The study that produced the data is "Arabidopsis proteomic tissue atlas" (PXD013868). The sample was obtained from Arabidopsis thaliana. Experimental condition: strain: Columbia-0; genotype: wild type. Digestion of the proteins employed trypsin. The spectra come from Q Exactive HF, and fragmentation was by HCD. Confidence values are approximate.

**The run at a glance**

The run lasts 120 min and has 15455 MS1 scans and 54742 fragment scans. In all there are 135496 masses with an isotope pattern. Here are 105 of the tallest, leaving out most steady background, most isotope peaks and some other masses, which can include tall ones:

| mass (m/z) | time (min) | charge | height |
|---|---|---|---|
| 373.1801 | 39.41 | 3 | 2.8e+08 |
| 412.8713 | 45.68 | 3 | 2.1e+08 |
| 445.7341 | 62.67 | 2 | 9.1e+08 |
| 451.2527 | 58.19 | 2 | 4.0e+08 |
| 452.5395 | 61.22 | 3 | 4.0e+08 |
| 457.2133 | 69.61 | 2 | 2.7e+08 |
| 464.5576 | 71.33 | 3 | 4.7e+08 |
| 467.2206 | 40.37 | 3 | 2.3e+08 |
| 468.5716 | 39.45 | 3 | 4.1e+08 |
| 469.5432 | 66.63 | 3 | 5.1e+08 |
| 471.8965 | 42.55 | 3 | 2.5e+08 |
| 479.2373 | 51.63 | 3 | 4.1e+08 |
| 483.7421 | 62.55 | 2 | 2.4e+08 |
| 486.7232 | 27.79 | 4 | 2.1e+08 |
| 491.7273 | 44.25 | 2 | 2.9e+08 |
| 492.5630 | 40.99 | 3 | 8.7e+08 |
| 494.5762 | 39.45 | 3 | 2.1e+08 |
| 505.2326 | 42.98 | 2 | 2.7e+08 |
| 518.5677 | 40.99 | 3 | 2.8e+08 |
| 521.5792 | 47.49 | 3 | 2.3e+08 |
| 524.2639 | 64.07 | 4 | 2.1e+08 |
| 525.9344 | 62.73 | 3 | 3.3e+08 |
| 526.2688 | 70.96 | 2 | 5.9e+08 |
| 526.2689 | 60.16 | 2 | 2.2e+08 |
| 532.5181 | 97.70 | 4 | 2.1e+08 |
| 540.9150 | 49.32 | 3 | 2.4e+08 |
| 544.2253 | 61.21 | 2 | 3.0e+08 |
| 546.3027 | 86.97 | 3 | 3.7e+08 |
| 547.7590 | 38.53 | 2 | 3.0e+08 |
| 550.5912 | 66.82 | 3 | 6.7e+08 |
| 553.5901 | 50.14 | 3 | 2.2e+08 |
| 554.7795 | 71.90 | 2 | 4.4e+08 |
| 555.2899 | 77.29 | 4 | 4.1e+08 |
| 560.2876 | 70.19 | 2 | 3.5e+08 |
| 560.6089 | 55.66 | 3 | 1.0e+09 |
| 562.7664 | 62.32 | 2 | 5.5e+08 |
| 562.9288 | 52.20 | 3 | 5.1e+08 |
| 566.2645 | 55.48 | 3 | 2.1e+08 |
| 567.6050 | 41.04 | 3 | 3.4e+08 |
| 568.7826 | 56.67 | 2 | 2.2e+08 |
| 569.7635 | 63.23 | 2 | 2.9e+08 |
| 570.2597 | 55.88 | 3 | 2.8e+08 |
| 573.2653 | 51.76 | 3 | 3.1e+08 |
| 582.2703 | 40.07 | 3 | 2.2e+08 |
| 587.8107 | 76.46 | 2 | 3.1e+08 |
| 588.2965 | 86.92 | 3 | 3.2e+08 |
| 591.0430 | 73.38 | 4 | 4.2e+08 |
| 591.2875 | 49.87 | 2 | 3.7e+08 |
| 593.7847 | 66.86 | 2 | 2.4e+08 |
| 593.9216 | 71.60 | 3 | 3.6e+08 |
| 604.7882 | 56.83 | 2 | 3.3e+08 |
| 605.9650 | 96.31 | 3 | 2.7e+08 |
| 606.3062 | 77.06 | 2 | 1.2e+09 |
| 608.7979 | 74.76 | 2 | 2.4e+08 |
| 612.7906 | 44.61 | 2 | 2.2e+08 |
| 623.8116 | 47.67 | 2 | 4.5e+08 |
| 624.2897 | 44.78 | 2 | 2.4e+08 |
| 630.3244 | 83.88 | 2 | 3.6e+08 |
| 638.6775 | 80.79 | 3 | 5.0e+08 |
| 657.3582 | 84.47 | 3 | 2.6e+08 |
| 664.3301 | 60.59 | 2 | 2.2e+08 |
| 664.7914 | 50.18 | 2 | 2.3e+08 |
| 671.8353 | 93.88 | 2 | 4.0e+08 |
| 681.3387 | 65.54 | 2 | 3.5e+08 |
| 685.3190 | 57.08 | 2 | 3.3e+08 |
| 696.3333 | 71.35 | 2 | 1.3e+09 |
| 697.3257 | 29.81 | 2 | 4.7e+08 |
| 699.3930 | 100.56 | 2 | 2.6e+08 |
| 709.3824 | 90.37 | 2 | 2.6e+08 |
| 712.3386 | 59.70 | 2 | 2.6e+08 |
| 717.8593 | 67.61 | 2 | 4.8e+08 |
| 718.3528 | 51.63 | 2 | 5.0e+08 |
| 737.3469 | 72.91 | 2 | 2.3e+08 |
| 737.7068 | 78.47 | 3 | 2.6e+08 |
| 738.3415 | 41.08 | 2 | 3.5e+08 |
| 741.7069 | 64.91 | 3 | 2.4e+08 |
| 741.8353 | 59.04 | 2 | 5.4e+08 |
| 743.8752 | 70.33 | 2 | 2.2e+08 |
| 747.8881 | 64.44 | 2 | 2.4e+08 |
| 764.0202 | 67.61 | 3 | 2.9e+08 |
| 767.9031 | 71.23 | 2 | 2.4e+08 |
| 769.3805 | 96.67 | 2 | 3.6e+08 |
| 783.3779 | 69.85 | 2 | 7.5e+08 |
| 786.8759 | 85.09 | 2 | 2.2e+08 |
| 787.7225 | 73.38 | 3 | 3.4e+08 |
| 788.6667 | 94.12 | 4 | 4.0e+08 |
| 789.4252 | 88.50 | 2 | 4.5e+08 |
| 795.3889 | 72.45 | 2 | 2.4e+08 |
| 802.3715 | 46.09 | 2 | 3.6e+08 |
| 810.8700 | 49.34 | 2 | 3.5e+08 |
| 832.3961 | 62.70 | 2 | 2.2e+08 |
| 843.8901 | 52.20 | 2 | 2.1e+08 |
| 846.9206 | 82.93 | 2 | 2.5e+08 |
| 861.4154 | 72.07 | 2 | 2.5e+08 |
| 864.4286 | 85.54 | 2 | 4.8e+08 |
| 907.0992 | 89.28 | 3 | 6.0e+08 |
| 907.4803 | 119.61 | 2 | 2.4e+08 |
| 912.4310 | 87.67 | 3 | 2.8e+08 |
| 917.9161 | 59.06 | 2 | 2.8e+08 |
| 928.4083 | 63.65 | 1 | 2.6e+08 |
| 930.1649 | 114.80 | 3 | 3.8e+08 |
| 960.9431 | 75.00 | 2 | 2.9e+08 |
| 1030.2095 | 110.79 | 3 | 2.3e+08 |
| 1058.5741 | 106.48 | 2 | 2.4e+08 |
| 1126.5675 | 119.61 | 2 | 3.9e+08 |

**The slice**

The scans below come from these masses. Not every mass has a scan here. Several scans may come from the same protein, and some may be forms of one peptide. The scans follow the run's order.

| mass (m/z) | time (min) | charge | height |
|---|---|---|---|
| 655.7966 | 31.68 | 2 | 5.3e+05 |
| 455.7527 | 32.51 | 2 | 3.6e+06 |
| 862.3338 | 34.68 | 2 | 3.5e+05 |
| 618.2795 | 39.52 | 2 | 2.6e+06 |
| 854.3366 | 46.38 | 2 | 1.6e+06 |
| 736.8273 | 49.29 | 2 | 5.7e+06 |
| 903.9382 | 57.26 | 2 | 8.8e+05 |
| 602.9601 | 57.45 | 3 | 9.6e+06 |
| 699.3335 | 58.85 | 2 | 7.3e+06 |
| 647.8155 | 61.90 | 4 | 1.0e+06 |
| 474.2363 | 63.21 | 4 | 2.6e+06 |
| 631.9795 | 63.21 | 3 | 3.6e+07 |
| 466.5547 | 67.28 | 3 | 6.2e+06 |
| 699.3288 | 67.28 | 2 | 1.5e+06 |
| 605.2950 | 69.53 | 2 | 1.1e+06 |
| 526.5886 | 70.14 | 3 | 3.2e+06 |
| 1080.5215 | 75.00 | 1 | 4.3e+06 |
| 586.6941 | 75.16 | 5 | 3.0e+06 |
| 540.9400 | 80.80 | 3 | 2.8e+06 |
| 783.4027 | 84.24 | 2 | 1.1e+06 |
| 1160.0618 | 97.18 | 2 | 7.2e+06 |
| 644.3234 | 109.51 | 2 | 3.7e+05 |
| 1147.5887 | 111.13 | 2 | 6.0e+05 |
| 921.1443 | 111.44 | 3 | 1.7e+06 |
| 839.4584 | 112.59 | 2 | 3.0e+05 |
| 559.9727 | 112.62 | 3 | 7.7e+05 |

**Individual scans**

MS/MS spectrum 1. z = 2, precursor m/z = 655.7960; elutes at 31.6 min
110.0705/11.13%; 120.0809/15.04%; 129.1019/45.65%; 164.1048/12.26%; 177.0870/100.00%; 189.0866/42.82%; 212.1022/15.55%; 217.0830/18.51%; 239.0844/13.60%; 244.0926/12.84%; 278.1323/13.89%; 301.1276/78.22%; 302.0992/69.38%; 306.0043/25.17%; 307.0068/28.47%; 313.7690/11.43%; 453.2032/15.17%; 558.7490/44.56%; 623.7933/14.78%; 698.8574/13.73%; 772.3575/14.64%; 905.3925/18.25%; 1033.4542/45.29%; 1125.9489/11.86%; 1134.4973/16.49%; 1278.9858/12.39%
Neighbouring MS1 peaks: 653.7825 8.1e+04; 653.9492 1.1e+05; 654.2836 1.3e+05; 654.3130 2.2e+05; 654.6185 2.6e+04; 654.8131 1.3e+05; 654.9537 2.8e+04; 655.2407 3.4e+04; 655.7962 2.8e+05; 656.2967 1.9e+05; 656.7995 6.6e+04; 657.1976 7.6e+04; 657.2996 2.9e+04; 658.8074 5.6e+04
Top hit: YHSLSTTDQTSA
Confidence: highly likely, 90%
Other candidates: none in contention
From: Phosphoglycerate mutase family protein (At3g60440, F4JBU0)
Fragment ions: 110.0705 imm(H); 177.0870 y2; 189.0866 internal ST; 244.0926 internal DQ; 278.1323 y3; 301.1276 b2; 453.2032 b8 2+; 558.7490 b10-H2O 2+; 772.3575 b7-H2O; 905.3925 b8; 1033.4542 b9; 1134.4973 b10

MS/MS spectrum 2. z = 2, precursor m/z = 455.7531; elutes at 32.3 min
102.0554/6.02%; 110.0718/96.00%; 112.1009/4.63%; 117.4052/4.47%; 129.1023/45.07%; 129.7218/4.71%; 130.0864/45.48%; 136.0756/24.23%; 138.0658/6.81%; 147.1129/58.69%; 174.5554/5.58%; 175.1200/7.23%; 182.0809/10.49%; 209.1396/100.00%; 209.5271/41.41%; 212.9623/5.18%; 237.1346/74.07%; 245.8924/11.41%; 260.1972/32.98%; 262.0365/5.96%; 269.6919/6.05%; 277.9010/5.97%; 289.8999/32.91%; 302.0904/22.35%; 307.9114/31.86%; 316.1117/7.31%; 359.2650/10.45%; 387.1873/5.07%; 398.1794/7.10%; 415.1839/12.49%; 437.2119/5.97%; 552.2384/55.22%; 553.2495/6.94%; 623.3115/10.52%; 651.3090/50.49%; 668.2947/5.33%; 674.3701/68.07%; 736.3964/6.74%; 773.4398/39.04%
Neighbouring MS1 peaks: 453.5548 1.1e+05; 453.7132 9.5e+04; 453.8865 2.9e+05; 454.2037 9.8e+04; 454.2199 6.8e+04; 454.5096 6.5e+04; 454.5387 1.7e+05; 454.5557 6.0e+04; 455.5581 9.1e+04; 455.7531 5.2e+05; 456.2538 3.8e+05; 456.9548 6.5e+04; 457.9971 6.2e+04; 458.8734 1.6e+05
Top hit: HVAEDVLK
Confidence: almost certain, 99%
Other candidates: none in contention
From: Glutamate--cysteine ligase, chloroplastic (GSH1, P46309)
Fragment ions: 102.0554 imm(E); 110.0718 imm(H); 129.1023 y1-H2O; 130.0864 y1-NH3; 147.1129 y1; 209.1396 a2; 237.1346 b2; 260.1972 y2; 316.1117 internal AED; 359.2650 y3; 415.1839 internal VAED; 437.2119 b4; 552.2384 b5; 623.3115 a6; 651.3090 b6; 674.3701 y6; 773.4398 y7

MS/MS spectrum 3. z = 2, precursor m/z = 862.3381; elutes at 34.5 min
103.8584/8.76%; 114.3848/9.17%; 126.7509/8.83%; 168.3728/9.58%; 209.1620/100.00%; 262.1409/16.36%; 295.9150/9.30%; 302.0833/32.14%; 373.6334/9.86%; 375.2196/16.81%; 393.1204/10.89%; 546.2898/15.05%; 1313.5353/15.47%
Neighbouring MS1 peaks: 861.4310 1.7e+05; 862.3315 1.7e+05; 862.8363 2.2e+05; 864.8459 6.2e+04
Top hit: YSC[+57.0215]GEM[+15.9949]C[+57.0215]STEQLDK
Confidence: about even, 60%
Other candidates: something unlisted - about even, 40%
From: Paired amphipathic helix protein Sin3-like 4 (SNL4, O04539), if the peptide is right
Fragment ions: 262.1409 y2; 375.2196 y3; 393.1204 b3-H2O; 1313.5353 y11

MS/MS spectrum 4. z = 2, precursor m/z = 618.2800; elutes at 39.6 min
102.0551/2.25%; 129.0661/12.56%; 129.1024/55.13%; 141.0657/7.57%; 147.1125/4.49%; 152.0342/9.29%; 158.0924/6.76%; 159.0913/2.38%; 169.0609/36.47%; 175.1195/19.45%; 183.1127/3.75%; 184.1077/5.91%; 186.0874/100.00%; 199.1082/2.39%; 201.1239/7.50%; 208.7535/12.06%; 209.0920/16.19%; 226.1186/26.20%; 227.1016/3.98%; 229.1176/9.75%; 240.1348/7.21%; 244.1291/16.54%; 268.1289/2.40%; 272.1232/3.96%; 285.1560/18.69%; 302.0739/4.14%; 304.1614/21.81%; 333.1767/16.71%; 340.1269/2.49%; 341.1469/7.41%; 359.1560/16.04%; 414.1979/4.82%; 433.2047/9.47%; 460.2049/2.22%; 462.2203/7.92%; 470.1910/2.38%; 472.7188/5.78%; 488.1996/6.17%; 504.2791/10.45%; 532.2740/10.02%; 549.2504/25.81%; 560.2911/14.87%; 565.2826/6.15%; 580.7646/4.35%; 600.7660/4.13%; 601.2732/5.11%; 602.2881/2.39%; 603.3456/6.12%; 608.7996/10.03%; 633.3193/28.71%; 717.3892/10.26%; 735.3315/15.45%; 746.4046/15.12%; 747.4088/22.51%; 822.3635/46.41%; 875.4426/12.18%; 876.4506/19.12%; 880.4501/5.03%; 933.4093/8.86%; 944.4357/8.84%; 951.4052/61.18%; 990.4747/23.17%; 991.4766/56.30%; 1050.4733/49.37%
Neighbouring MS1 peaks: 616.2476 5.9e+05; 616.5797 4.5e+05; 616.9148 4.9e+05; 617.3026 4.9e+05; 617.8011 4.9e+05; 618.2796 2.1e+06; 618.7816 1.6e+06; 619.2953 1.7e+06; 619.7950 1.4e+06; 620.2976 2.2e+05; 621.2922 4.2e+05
Top hit: GQVESWSEGEK
Confidence: almost certain, 99%
Other candidates: none in contention
From: Probable disease resistance protein At5g66900 (At5g66900, Q9FKZ1)
Fragment ions: 102.0551 imm(E); 129.1024 y1-H2O; 147.1125 y1; 158.0924 a2; 159.0913 imm(W); 169.0609 b2-NH3; 186.0874 b2; 201.1239 internal VE-CO; 229.1176 internal VE; 268.1289 b3-NH3; 285.1560 b3; 333.1767 y3; 414.1979 b4; 462.2203 y4; 549.2504 y5; 580.7646 y10-H2O 2+; 735.3315 y6; 822.3635 y7; 951.4052 y8; 1050.4733 y9

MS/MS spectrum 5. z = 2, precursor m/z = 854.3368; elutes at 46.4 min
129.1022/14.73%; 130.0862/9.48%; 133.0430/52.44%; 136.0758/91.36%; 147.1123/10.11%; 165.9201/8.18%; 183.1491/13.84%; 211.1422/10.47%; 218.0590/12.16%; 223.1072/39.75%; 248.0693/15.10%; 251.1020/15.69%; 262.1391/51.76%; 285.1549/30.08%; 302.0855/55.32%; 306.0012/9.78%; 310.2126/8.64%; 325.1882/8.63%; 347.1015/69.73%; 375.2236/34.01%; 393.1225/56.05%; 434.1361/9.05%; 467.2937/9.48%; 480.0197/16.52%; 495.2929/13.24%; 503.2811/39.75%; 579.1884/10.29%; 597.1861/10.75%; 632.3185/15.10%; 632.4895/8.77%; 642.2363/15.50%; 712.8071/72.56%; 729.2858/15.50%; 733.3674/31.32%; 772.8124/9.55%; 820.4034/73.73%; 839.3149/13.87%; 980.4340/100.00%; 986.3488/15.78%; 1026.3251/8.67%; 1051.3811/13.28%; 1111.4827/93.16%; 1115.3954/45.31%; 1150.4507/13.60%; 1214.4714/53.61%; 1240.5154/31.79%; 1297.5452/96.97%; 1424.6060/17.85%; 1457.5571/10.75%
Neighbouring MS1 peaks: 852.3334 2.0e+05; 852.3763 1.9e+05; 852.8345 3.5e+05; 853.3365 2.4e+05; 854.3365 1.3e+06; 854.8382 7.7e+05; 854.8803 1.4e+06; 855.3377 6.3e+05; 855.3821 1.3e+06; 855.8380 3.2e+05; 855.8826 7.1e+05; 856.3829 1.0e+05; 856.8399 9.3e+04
Top hit: YSC[+57.0215]GEMC[+57.0215]STEQLDK
Confidence: almost certain, 99%
Other candidates: none in contention
From: Paired amphipathic helix protein Sin3-like 4 (SNL4, O04539)
Fragment ions: 129.1022 y1-H2O; 130.0862 y1-NH3; 133.0430 imm(C(cam)); 136.0758 imm(Y); 147.1123 y1; 218.0590 internal C[+57.0215]G; 223.1072 a2; 248.0693 internal SC[+57.0215]; 251.1020 b2; 262.1391 y2; 347.1015 internal C[+57.0215]GE; 375.2236 y3; 393.1225 b3-H2O; 434.1361 internal SC[+57.0215]GE; 503.2811 y4; 579.1884 b5-H2O; 632.3185 y5; 729.2858 y12 2+; 733.3674 y6; 772.8124 y13 2+; 820.4034 y7; 980.4340 y8; 1111.4827 y9; 1240.5154 y10; 1297.5452 y11; 1457.5571 y12
Likely interfering peptide: VANPIVEM[+15.9949]DGDEM[+15.9949]TR (2+), giving 285.1549 b3; 495.2929 b5; 839.3149 y7; 986.3488 y8; 1115.3954 y9; 1214.4714 y10; 1424.6060 y12

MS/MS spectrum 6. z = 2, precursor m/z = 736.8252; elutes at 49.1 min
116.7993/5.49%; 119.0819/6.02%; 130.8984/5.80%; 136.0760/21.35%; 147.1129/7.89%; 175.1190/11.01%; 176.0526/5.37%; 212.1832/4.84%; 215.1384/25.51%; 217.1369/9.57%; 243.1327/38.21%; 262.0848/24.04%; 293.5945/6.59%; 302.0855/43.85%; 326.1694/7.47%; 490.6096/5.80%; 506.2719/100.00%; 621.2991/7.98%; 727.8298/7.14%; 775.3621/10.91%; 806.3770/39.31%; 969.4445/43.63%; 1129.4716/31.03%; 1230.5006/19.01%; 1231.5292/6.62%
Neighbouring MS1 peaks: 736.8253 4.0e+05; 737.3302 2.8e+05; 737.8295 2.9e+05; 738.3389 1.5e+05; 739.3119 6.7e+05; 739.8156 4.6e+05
Top hit: LETC[+57.0215]YANDPYAR
Confidence: almost certain, 99%
Other candidates: none in contention
From: Pullulanase 1, chloroplastic (PU1, Q8GTR4)
Fragment ions: 136.0760 imm(Y); 175.1190 y1; 215.1384 a2; 243.1327 b2; 262.0848 internal TC[+57.0215]; 326.1694 b3-H2O; 506.2719 y4; 621.2991 y5; 727.8298 prec-H2O 2+; 806.3770 y7; 969.4445 y8; 1129.4716 y9

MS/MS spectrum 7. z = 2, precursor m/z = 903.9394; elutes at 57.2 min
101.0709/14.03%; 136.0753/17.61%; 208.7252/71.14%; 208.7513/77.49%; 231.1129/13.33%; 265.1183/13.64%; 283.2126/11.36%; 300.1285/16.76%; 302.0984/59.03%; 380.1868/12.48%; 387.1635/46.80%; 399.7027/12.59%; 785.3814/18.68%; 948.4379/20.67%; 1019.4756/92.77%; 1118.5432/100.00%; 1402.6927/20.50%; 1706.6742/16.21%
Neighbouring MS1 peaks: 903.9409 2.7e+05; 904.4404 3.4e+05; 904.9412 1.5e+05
Top hit: EFQGNIVAYDEGHTVK
Confidence: highly likely, 90%
Other candidates: none in contention
From: DNA (cytosine-5)-methyltransferase CMT3 (CMT3, Q94F88)
Fragment ions: 101.0709 imm(Q); 136.0753 imm(Y); 300.1285 internal QGN; 302.0984 internal DEG; 387.1635 b3-H2O; 785.3814 y7; 948.4379 y8; 1019.4756 y9; 1118.5432 y10; 1402.6927 y13

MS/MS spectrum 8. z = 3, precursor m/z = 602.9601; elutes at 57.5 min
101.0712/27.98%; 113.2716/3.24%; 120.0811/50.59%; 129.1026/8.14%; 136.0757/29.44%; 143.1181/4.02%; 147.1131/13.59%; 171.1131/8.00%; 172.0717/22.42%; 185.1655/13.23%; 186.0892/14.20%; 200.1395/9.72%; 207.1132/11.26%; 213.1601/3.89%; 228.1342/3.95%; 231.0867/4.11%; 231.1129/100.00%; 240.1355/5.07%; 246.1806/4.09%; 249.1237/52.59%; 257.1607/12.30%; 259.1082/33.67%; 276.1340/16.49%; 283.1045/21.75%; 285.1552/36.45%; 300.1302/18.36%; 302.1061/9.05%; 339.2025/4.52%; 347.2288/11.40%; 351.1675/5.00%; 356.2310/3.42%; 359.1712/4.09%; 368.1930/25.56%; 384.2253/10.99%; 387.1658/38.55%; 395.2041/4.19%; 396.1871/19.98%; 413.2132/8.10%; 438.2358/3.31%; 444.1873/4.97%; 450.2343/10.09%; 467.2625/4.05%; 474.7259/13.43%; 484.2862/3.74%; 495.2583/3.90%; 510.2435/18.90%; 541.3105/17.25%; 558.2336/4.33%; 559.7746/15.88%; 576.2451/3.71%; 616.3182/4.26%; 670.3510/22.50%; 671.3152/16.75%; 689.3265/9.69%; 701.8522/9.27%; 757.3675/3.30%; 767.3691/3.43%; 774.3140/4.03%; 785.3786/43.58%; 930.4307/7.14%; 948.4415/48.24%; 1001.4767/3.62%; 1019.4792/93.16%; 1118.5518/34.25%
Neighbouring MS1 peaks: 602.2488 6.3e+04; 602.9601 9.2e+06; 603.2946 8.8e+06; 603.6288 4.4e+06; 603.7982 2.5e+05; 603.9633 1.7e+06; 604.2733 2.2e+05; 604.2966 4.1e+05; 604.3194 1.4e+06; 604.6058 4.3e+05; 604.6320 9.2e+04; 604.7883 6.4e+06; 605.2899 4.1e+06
Same neutral mass as scan 7, in a different charge state and at about the same time. Recurring here: that scan's y7, y8, y9 and y10.
Top hit: EFQGNIVAYDEGHTVK
Confidence: almost certain, 99%
Other candidates: none in contention
From: DNA (cytosine-5)-methyltransferase CMT3 (CMT3, Q94F88)
Fragment ions: 101.0712 imm(Q); 120.0811 imm(F); 129.1026 y1-H2O; 136.0757 imm(Y); 143.1181 internal VA-CO; 147.1131 y1; 171.1131 internal VA; 172.0717 internal GN; 185.1655 internal IV-CO; 186.0892 internal QG; 200.1395 internal NI-CO; 213.1601 internal IV; 228.1342 internal NI; 246.1806 y2; 249.1237 a2; 259.1082 b2-H2O; 276.1340 internal FQ; 285.1552 internal GNI; 300.1302 internal QGN; 347.2288 y3; 384.2253 internal GNIV; 387.1658 b3-H2O; 395.2041 internal GHTV; 413.2132 internal QGNI; 444.1873 b4-H2O; 467.2625 y4-NH3; 474.7259 y8 2+; 484.2862 y4; 510.2435 y9 2+; 541.3105 y5; 558.2336 b5-H2O; 559.7746 y10 2+; 576.2451 b5; 616.3182 y11 2+; 670.3510 y6; 671.3152 b6-H2O; 689.3265 b6; 701.8522 y13 2+; 757.3675 y14-NH3 2+; 767.3691 y7-H2O; 785.3786 y7; 930.4307 y8-H2O; 948.4415 y8; 1001.4767 y9-H2O; 1019.4792 y9; 1118.5518 y10

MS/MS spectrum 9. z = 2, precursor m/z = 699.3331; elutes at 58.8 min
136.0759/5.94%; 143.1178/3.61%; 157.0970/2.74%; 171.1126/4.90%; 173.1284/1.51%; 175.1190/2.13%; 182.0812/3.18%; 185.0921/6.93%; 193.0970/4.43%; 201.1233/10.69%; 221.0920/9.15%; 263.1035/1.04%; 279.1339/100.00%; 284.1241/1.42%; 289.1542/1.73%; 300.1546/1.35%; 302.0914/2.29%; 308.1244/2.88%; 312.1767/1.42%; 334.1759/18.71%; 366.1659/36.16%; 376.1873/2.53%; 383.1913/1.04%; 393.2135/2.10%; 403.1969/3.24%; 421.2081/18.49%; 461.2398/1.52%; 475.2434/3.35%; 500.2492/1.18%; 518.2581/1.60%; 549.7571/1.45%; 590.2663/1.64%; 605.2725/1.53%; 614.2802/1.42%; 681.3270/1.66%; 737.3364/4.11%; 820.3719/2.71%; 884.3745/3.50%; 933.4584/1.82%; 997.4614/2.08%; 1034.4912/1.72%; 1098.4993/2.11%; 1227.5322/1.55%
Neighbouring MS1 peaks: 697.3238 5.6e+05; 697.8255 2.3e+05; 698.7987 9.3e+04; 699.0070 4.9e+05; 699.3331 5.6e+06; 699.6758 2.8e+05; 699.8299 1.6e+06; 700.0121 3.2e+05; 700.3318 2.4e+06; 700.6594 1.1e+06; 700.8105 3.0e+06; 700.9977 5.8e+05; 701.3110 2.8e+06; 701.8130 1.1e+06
Top hit: VAETLM[+15.9949]FDYHR
Confidence: highly likely, 90%
Other candidates: none in contention
From: UDP-glucuronic acid decarboxylase 3 (UXS3, Q9FIE8) (or a close relative)
Fragment ions: 136.0759 imm(Y); 143.1178 a2; 171.1126 b2; 175.1190 y1; 300.1546 b3; 312.1767 y2; 383.1913 b4-H2O; 475.2434 y3; 549.7571 y8 2+; 590.2663 y4; 605.2725 y9-H2O 2+; 614.2802 y9 2+; 737.3364 y5; 820.3719 y6-CH4SO; 884.3745 y6; 933.4584 y7-CH4SO; 997.4614 y7; 1098.4993 y8; 1227.5322 y9

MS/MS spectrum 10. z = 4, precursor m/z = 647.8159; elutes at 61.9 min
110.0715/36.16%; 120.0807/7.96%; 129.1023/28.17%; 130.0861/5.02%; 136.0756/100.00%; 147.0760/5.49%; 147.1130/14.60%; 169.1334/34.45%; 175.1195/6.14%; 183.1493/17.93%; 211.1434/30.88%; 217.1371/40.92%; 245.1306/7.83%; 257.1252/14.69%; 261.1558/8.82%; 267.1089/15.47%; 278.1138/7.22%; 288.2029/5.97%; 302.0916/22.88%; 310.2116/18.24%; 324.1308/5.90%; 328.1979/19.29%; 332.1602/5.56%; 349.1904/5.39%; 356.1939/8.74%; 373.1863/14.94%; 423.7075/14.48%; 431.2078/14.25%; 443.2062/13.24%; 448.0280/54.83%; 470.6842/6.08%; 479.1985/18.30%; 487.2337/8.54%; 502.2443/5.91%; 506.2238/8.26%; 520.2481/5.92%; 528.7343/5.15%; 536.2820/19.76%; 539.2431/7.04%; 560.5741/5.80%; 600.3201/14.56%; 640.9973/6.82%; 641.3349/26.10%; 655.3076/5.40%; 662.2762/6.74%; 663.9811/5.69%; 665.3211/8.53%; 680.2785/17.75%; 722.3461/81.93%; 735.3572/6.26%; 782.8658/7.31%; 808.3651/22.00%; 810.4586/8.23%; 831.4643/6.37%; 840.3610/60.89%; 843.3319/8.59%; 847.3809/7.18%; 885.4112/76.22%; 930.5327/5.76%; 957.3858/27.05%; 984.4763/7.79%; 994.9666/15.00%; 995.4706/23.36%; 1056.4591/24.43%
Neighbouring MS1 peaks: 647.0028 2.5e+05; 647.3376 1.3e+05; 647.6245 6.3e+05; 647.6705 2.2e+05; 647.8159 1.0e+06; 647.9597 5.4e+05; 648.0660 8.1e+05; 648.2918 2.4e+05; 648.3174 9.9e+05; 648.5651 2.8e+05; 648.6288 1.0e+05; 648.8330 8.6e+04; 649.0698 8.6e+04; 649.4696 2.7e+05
Top hit: IMGAAGVPLVPGYHGHEQDIDHM[+15.9949]K
Confidence: highly likely, 90%
Other candidates: none in contention
From: Methylcrotonoyl-CoA carboxylase subunit alpha, mitochondrial (MCCA, Q42523)
Fragment ions: 110.0715 imm(H); 129.1023 y1-H2O; 130.0861 y1-NH3; 136.0756 imm(Y); 147.1130 y1; 217.1371 a2; 245.1306 b2; 257.1252 internal GAAG; 310.2116 internal VPL; 324.1308 internal GHE; 373.1863 b4; 431.2078 y3; 560.5741 y14 3+; 600.3201 b7; 808.3651 y14-CH4SO 2+; 810.4586 b9; 840.3610 y14 2+; 994.9666 y17 2+; 995.4706 y17 2+ 13C

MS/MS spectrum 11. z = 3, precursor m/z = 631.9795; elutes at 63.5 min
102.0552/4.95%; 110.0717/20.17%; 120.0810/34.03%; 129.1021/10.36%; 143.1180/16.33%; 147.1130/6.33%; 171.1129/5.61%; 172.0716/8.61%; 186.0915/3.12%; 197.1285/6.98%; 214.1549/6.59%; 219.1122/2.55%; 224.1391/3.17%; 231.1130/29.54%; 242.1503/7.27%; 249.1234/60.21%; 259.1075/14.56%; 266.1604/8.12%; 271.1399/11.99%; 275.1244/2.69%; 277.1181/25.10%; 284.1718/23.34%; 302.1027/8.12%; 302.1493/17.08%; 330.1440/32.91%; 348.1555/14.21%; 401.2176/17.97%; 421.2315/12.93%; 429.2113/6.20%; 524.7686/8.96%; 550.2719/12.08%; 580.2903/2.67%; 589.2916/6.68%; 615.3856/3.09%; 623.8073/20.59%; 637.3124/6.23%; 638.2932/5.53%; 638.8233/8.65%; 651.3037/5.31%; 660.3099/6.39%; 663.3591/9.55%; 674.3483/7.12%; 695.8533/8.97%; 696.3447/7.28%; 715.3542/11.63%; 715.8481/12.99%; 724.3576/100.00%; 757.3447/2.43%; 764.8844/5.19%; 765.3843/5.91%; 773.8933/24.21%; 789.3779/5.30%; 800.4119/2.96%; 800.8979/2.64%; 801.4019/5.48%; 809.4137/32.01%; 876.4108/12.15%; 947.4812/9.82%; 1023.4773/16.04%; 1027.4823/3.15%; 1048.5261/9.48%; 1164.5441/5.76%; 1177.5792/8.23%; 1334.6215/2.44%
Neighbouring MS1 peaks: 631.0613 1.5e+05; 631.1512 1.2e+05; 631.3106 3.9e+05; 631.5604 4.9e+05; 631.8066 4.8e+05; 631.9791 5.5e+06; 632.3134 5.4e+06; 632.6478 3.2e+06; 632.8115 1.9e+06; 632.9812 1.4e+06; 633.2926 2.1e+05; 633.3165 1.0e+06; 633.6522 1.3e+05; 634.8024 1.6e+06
Top hit: EFAVGNVETHFIEHHK
Confidence: almost certain, 99%
Other candidates: none in contention
From: Methylcrotonoyl-CoA carboxylase subunit alpha, mitochondrial (MCCA, Q42523)
Fragment ions: 102.0552 a1; 110.0717 imm(H); 120.0810 imm(F); 129.1021 y1-H2O; 143.1180 internal AV-CO; 147.1130 y1; 171.1129 internal AV; 172.0716 internal GN; 219.1122 internal FA; 249.1234 a2; 259.1075 b2-H2O; 266.1604 y2-H2O; 271.1399 internal VGN; 275.1244 internal HH; 277.1181 b2; 284.1718 y2; 330.1440 b3-H2O; 348.1555 b3; 421.2315 y3; 429.2113 b4-H2O; 524.7686 y8 2+; 550.2719 y4; 580.2903 y9-H2O 2+; 589.2916 y9 2+; 638.8233 y10 2+; 663.3591 y5; 695.8533 y11 2+; 715.3542 y12-H2O 2+; 715.8481 y12-NH3 2+; 724.3576 y12 2+; 764.8844 y13-H2O 2+; 765.3843 y13-NH3 2+; 773.8933 y13 2+; 800.4119 y14-H2O 2+; 800.8979 y14-NH3 2+; 809.4137 y14 2+; 947.4812 y7; 1048.5261 y8; 1177.5792 y9

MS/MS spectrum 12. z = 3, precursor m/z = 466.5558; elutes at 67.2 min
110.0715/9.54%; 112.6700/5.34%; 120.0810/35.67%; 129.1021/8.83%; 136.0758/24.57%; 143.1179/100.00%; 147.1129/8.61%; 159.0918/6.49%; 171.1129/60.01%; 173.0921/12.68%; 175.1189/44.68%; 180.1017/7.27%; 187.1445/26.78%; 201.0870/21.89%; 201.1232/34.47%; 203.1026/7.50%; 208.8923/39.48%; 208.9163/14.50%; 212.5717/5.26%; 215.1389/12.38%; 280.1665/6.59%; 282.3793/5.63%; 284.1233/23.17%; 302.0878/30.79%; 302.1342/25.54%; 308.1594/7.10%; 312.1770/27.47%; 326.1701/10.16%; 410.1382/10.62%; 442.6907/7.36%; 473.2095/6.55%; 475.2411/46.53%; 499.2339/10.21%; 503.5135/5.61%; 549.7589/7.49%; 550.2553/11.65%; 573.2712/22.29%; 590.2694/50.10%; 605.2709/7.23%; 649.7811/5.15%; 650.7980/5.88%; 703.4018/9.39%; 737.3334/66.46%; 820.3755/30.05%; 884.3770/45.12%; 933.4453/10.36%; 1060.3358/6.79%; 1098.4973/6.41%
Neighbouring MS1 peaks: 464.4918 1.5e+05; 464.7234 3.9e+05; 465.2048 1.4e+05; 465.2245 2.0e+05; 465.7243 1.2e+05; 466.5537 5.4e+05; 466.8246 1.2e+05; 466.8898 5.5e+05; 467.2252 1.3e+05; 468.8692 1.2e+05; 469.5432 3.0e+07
The same neutral mass as scan 9, at another charge, but 8 min later. Shared peaks include scan 9's y1, y2, y3, y4, y5, y6, y8 and y8 2+.
Top hit: VAETLM[+15.9949]FDYHR
Confidence: almost certain, 99%
Other candidates: none in contention
From: UDP-glucuronic acid decarboxylase 3 (UXS3, Q9FIE8) (or a close relative)
Fragment ions: 110.0715 imm(H); 120.0810 imm(F); 136.0758 imm(Y); 143.1179 a2; 171.1129 b2; 173.0921 internal AE-CO; 175.1189 y1; 187.1445 internal TL-CO; 201.0870 internal AE; 215.1389 internal TL; 284.1233 internal AET-H2O; 302.1342 internal AET; 312.1770 y2; 410.1382 internal M[+15.9949]FD; 442.6907 y6 2+; 475.2411 y3; 499.2339 y7 2+; 549.7589 y8 2+; 590.2694 y4; 605.2709 y9-H2O 2+; 737.3334 y5; 820.3755 y6-CH4SO; 884.3770 y6; 1098.4973 y8

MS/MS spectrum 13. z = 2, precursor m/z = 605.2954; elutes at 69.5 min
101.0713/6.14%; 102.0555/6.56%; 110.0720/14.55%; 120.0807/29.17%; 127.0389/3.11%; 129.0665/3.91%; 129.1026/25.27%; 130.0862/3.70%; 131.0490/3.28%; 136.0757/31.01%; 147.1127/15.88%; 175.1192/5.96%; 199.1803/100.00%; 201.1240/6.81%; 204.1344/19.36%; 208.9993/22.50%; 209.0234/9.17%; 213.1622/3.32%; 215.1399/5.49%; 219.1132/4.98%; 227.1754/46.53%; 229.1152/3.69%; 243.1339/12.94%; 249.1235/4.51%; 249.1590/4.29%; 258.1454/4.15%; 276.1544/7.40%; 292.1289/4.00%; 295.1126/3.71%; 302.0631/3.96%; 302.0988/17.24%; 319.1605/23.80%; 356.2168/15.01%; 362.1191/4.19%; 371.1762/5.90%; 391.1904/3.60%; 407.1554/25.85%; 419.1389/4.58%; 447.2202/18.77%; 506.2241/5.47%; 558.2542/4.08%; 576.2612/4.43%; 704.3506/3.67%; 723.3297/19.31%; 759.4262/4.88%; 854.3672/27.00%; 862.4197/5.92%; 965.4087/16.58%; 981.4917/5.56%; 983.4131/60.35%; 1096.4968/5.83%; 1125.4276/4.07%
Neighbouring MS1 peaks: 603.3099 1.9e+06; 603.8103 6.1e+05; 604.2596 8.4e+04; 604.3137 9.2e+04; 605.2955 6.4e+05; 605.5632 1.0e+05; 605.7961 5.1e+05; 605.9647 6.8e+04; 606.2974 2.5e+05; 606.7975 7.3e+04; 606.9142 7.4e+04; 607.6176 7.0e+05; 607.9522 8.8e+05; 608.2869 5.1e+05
Top hit: IIEMFEGAN[+0.9840]GK
Confidence: almost certain, 99%
Other candidates: none in contention
From: DNA (cytosine-5)-methyltransferase CMT3 (CMT3, Q94F88)
Fragment ions: 101.0713 internal GA-CO; 102.0555 imm(E); 120.0807 imm(F); 129.0665 internal GA; 129.1026 y1-H2O; 130.0862 y1-NH3; 147.1127 y1; 199.1803 a2; 204.1344 y2; 215.1399 internal IE-CO; 227.1754 b2; 243.1339 internal IE; 319.1605 y3; 356.2168 b3; 447.2202 y5; 558.2542 y6-H2O; 576.2612 y6; 723.3297 y7; 854.3672 y8; 965.4087 y9-H2O; 983.4131 y9; 1096.4968 y10

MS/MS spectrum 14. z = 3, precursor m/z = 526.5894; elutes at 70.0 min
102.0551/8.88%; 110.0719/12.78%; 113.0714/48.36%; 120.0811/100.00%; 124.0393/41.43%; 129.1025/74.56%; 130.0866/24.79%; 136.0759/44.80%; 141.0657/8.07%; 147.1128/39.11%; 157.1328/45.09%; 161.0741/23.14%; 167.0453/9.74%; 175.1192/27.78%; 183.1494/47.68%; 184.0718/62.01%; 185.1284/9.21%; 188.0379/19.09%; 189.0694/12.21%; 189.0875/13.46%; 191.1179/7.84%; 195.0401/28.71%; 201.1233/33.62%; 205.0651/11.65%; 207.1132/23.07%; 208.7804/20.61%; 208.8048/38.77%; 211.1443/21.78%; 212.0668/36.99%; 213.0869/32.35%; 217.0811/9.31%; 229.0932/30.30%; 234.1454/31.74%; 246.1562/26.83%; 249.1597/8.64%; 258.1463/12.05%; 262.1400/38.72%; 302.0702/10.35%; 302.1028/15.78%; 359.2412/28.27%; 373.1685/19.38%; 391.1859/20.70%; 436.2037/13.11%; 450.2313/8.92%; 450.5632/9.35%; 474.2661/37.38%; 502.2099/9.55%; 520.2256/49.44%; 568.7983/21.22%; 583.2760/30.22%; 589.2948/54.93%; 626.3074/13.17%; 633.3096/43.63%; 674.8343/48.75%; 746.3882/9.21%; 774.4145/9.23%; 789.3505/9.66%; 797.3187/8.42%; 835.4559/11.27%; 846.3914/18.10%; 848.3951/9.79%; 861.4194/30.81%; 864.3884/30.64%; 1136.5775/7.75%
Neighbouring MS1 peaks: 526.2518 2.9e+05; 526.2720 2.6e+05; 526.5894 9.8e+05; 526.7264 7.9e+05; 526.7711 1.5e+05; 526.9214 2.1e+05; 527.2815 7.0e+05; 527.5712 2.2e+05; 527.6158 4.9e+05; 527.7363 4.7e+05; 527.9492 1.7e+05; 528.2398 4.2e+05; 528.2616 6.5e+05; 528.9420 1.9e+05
Top hit: NNPDFKDILEEDK with an M+1 precursor
Confidence: almost certain, 99%
Other candidates: none in contention
From: Translocation protein SEC62 (At3g20920, A0A654F964)
Fragment ions: 102.0551 imm(E); 120.0811 imm(F); 129.1025 y1-H2O; 130.0866 y1-NH3; 147.1128 y1; 212.0668 b2-NH3; 229.0932 b2; 262.1400 y2; 373.1685 y3-H2O; 391.1859 y3; 502.2099 y4-H2O; 520.2256 y4; 568.7983 y9 2+; 626.3074 y10 2+; 633.3096 y5; 674.8343 y11 2+; 746.3882 y6; 861.4194 y7; 1136.5775 y9

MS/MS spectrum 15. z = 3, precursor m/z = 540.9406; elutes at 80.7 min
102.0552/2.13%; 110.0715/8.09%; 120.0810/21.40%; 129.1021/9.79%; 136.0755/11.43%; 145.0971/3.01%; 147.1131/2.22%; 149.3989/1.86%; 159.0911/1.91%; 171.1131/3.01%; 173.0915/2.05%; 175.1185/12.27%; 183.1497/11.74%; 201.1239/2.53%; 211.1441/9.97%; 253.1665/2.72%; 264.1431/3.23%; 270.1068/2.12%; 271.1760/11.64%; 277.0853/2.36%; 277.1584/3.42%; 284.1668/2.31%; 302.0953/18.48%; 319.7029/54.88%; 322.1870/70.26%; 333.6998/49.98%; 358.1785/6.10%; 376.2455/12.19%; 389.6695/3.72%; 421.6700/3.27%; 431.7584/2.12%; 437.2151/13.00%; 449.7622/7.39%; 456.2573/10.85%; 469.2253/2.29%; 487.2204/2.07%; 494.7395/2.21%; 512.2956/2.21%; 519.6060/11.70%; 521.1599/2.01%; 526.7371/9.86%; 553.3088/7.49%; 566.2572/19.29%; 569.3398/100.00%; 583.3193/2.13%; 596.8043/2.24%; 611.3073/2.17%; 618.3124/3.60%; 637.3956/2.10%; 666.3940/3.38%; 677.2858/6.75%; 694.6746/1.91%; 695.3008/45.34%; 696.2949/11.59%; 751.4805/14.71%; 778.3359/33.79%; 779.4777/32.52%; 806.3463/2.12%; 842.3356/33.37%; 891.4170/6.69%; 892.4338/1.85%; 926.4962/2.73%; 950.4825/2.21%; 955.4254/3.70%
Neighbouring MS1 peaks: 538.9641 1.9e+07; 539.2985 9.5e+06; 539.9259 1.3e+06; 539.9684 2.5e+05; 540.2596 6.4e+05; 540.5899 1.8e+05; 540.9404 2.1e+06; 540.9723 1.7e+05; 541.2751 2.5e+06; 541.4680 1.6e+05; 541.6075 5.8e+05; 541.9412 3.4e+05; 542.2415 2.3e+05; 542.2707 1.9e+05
Top hit: LREGLPLM[+15.9949]EEDFR
Confidence: almost certain, 99%
Other candidates: none in contention
From: UDP-glucuronic acid decarboxylase 3 (UXS3, Q9FIE8) (or a close relative)
Fragment ions: 102.0552 imm(E); 120.0810 imm(F); 171.1131 internal GL; 175.1185 y1; 183.1497 internal LP-CO; 211.1441 internal LP; 253.1665 b2-NH3; 277.0853 internal M[+15.9949]E; 322.1870 y2; 333.6998 b6 2+; 358.1785 internal PLM[+15.9949]; 389.6695 y6-CH4SO 2+; 421.6700 y6 2+; 437.2151 y3; 456.2573 b4; 487.2204 internal PLM[+15.9949]E; 494.7395 y8-CH4SO 2+; 519.6060 prec-CH4SO 3+; 526.7371 y8 2+; 566.2572 y4; 569.3398 b5; 666.3940 b6; 677.2858 y5-H2O; 695.3008 y5; 751.4805 a7; 778.3359 y6-CH4SO; 779.4777 b7; 842.3356 y6; 891.4170 y7-CH4SO; 955.4254 y7

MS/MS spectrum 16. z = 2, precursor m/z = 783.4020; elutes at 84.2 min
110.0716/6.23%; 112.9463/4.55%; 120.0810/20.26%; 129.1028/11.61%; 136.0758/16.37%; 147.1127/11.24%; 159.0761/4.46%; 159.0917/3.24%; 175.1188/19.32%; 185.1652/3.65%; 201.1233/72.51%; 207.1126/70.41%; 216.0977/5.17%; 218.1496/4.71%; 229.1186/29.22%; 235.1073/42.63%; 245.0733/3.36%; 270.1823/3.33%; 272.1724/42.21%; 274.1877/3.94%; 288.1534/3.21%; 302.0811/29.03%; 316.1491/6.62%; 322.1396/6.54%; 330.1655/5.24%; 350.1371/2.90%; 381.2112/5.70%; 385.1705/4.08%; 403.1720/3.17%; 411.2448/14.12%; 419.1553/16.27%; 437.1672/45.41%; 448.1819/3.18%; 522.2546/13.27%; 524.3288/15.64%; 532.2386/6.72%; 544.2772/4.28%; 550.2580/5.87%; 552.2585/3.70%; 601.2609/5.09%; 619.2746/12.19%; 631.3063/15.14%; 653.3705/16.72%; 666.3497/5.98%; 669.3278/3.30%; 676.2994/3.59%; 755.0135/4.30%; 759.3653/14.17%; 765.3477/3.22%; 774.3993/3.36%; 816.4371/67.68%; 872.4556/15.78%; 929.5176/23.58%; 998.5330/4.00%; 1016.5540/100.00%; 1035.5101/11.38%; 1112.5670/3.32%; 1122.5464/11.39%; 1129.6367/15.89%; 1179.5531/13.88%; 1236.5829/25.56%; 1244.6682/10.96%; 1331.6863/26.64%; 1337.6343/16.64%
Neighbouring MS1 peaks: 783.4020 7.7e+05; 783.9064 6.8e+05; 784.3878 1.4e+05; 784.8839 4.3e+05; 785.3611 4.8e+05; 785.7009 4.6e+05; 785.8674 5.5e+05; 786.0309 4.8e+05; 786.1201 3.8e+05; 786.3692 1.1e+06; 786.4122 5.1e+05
Top hit: SFSDISIYELHVR
Confidence: almost certain, 99%
Other candidates: none in contention
From: Pullulanase 1, chloroplastic (PU1, Q8GTR4)
Fragment ions: 110.0716 imm(H); 120.0810 imm(F); 136.0758 imm(Y); 175.1188 y1; 201.1233 internal IS; 207.1126 a2; 235.1073 b2; 274.1877 y2; 316.1491 internal SDI; 322.1396 b3; 350.1371 internal FSD; 411.2448 y3; 419.1553 b4-H2O; 437.1672 b4; 522.2546 a5; 524.3288 y4; 532.2386 b5-H2O; 550.2580 b5; 619.2746 b6-H2O; 653.3705 y5; 666.3497 y11 2+; 774.3993 prec-H2O 2+; 816.4371 y6; 929.5176 y7; 998.5330 y8-H2O; 1016.5540 y8; 1129.6367 y9; 1244.6682 y10; 1331.6863 y11
Likely interfering peptide: DITGGSYIQSYYAK (2+), giving 147.1127 y1; 218.1496 y2; 229.1186 b2; 330.1655 b3; 381.2112 y3; 544.2772 y4; 631.3063 y5; 759.3653 y6; 872.4556 y7; 1035.5101 y8; 1122.5464 y9; 1236.5829 y11; 1337.6343 y12

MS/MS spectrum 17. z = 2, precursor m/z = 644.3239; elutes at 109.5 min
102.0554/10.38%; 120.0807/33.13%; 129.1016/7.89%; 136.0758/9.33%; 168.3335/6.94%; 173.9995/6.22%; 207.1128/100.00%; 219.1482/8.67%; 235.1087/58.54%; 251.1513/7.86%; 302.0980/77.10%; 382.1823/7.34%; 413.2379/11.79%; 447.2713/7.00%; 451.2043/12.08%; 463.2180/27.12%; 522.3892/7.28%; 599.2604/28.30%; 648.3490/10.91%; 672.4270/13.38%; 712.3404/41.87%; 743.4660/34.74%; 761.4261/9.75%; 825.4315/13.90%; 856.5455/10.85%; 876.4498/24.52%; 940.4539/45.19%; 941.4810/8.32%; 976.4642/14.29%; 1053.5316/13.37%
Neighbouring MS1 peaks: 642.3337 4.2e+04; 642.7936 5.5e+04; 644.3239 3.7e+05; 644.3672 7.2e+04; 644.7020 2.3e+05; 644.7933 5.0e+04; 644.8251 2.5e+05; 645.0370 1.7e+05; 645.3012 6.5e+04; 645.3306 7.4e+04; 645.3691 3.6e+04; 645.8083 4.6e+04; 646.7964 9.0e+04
Top hit: SFLDILNM[+15.9949]YR
Confidence: almost certain, 99%
Other candidates: none in contention
From: Paired amphipathic helix protein Sin3-like 4 (SNL4, O04539) (or a close relative)
Fragment ions: 120.0807 imm(F); 136.0758 imm(Y); 207.1128 a2; 235.1087 b2; 463.2180 b4; 599.2604 y4; 648.3490 y5-CH4SO; 712.3404 y5; 761.4261 y6-CH4SO; 825.4315 y6; 876.4498 y7-CH4SO; 940.4539 y7; 1053.5316 y8

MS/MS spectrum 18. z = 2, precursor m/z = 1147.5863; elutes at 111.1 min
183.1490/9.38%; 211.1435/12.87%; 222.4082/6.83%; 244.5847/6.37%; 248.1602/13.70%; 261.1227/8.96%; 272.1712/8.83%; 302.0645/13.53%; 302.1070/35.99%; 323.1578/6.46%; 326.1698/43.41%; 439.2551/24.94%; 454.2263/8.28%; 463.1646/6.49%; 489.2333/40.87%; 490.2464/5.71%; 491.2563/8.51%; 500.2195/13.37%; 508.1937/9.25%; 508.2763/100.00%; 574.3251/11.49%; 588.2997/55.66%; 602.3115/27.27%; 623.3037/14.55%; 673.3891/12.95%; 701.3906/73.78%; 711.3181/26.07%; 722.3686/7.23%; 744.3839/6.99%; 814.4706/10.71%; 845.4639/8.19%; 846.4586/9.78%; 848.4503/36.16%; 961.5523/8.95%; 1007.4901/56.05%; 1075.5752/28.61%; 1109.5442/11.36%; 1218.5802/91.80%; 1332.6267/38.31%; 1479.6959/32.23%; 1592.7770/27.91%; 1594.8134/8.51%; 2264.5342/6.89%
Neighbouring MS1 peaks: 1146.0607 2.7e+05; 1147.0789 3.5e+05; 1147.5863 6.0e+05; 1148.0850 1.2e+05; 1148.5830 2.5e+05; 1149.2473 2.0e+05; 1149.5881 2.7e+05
Top hit: IPLDYVLFNPNPGMVDPYTK with an M+1 precursor
Confidence: almost certain, 98%
Other candidates: none in contention
From: glucan endo-1,3-beta-D-glucosidase (AT9943_LOCUS2517, A0A7G2DY61)
Fragment ions: 183.1490 a2; 211.1435 b2; 248.1602 y2; 261.1227 internal PY; 326.1698 internal PLD; 439.2551 b4; 489.2333 internal PLDY; 491.2563 y4-NH3; 500.2195 internal PGMVD; 508.2763 y4; 574.3251 a5; 588.2997 internal PLDYV; 602.3115 b5; 623.3037 y5; 673.3891 a6; 701.3906 b6; 722.3686 y6; 814.4706 b7; 1007.4901 y9; 1075.5752 b9; 1218.5802 y11; 1332.6267 y12; 1479.6959 y13; 1592.7770 y14

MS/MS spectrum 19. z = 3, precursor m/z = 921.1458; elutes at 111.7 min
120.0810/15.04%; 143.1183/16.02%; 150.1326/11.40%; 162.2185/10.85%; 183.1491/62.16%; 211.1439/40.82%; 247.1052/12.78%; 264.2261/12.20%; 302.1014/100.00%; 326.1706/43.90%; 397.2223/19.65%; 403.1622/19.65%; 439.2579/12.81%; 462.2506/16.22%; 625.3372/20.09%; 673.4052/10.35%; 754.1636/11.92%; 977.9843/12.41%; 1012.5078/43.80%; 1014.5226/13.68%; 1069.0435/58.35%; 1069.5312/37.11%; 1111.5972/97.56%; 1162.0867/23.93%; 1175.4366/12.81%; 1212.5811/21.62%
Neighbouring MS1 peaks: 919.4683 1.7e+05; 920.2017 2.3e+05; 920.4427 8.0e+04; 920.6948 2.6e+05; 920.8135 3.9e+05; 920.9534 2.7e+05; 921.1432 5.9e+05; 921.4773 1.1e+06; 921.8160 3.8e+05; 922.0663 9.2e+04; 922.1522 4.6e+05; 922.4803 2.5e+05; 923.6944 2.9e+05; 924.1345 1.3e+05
Top hit: IDPLWLDTAARPWDPPLVQDGMVR
Confidence: highly likely, 90%
Other candidates: none in contention
From: Phosphoglycerate mutase family protein (At3g60440, F4JBU0)
Fragment ions: 183.1491 internal PL-CO; 211.1439 internal PL; 326.1706 b3; 397.2223 internal PLW; 439.2579 b4; 462.2506 y4; 625.3372 b5; 1012.5078 y18 2+; 1069.0435 y19 2+; 1111.5972 y10; 1162.0867 y20 2+

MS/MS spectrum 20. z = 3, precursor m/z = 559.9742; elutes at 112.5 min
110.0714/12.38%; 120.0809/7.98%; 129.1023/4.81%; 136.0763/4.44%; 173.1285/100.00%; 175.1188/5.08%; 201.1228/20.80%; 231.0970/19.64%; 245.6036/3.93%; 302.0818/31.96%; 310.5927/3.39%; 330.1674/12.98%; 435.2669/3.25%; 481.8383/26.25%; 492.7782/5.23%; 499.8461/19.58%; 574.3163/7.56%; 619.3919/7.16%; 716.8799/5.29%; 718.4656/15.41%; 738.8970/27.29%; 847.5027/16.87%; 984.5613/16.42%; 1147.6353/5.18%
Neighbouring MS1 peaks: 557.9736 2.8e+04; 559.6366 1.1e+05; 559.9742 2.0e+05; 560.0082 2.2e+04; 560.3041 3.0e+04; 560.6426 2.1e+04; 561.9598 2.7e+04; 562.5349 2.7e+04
Top hit: SITEVYHEVAILFR with an M+1 precursor
Confidence: almost certain, 99%
Other candidates: none in contention
From: Paired amphipathic helix protein Sin3-like 4 (SNL4, O04539)
Fragment ions: 110.0714 imm(H); 120.0809 imm(F); 136.0763 imm(Y); 173.1285 a2; 175.1188 y1; 201.1228 b2; 231.0970 internal TE; 330.1674 internal TEV; 435.2669 y3; 574.3163 y9 2+; 619.3919 y5; 718.4656 y6; 738.8970 y12 2+; 847.5027 y7; 984.5613 y8; 1147.6353 y9

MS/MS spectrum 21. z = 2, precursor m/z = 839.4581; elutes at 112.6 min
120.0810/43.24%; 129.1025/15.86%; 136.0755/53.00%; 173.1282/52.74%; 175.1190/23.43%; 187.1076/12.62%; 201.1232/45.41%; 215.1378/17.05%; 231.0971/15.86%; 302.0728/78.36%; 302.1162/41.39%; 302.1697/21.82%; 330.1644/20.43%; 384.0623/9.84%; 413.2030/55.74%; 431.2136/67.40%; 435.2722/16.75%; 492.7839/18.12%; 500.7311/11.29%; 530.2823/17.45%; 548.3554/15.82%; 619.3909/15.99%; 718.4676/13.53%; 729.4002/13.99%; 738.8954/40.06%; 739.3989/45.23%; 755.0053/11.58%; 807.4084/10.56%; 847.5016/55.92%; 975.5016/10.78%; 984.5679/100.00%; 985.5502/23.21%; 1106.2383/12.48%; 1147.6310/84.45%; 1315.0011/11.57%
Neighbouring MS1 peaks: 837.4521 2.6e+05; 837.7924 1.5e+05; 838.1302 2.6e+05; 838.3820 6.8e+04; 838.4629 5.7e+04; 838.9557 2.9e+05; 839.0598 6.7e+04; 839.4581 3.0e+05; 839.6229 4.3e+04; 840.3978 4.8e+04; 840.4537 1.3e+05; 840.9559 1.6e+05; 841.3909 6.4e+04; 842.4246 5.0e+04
Top hit: SITEVYHEVAILFR with an M+1 precursor
Confidence: almost certain, 99%
Other candidates: none in contention
From: Paired amphipathic helix protein Sin3-like 4 (SNL4, O04539)
Fragment ions: 120.0810 imm(F); 136.0755 imm(Y); 173.1282 a2; 175.1190 y1; 201.1232 b2; 215.1378 internal IT; 231.0971 internal TE; 302.1697 b3; 330.1644 internal TEV; 413.2030 b4-H2O; 431.2136 b4; 435.2722 y3; 492.7839 y8 2+; 530.2823 b5; 548.3554 y4; 619.3909 y5; 718.4676 y6; 738.8954 y12 2+; 739.3989 y12 2+ 13C; 847.5016 y7; 984.5679 y8; 1147.6310 y9

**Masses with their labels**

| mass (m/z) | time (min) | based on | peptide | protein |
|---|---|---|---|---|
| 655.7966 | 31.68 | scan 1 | YHSLSTTDQTSA | Phosphoglycerate mutase family protein (F4JBU0) |
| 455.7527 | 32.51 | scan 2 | HVAEDVLK | GSH1 |
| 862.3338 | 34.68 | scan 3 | YSC[+57.0215]GEM[+15.9949]C[+57.0215]STEQLDK (uncertain) | SNL4, if the peptide is right |
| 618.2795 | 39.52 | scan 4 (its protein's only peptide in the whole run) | GQVESWSEGEK | At5g66900 (rests on one peptide) |
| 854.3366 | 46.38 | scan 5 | YSC[+57.0215]GEMC[+57.0215]STEQLDK | SNL4 |
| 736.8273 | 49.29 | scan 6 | LETC[+57.0215]YANDPYAR | PU1 |
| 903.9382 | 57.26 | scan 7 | EFQGNIVAYDEGHTVK | CMT3 |
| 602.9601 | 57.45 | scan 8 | EFQGNIVAYDEGHTVK | CMT3 |
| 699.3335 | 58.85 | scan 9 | VAETLM[+15.9949]FDYHR | UXS3 (or a close relative) |
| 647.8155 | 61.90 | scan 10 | IMGAAGVPLVPGYHGHEQDIDHM[+15.9949]K | MCCA |
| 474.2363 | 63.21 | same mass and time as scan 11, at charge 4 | EFAVGNVETHFIEHHK | MCCA |
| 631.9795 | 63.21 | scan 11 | EFAVGNVETHFIEHHK | MCCA |
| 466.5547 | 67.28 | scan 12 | VAETLM[+15.9949]FDYHR | UXS3 (or a close relative) |
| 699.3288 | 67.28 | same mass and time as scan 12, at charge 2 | VAETLM[+15.9949]FDYHR | UXS3 (or a close relative) |
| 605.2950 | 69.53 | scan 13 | IIEMFEGAN[+0.9840]GK | CMT3 |
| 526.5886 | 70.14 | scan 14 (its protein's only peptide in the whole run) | NNPDFKDILEEDK with an M+1 precursor | Translocation protein SEC62 (A0A654F964) (rests on one peptide) |
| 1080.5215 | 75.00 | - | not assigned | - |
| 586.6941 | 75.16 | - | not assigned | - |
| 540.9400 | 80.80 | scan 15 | LREGLPLM[+15.9949]EEDFR | UXS3 (or a close relative) |
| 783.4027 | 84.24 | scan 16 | SFSDISIYELHVR | PU1 |
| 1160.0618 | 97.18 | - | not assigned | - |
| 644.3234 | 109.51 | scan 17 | SFLDILNM[+15.9949]YR | SNL4 (or a close relative) |
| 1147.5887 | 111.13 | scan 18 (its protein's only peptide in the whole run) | IPLDYVLFNPNPGMVDPYTK with an M+1 precursor | glucan endo-1,3-beta-D-glucosidase (A0A7G2DY61) (rests on one peptide) |
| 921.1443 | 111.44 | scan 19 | IDPLWLDTAARPWDPPLVQDGMVR | Phosphoglycerate mutase family protein (F4JBU0) |
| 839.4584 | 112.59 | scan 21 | SITEVYHEVAILFR with an M+1 precursor | SNL4 |
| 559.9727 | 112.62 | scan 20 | SITEVYHEVAILFR with an M+1 precursor | SNL4 |

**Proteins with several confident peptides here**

- Scans 1 and 19: 2 peptides of Phosphoglycerate mutase family protein (At3g60440, F4JBU0). These scans cover residues 50-73 and 280-291 of its 291 residues.
- Scans 5, 17, 20 and 21: 3 peptides of Paired amphipathic helix protein Sin3-like 4 (SNL4, O04539). These scans cover residues 122-131, 136-149 and 687-700 of its 1326 residues. 1 of the peptides could also come from a close relative. Scan 3 may belong here too.
- Scans 6 and 16: 2 peptides of Pullulanase 1, chloroplastic (PU1, Q8GTR4). These scans cover residues 282-293 and 329-341 of its 965 residues.
- Scans 7, 8 and 13: 2 peptides of DNA (cytosine-5)-methyltransferase CMT3 (CMT3, Q94F88). These scans cover residues 131-141 and 579-594 of its 839 residues.
- Scans 9, 12 and 15: 2 peptides of UDP-glucuronic acid decarboxylase 3 (UXS3, Q9FIE8). These scans cover residues 179-189 and 322-334 of its 342 residues. Each could also come from a close relative.
- Scans 10 and 11: 2 peptides of Methylcrotonoyl-CoA carboxylase subunit alpha, mitochondrial (MCCA, Q42523). These scans cover residues 158-181 and 468-483 of its 734 residues.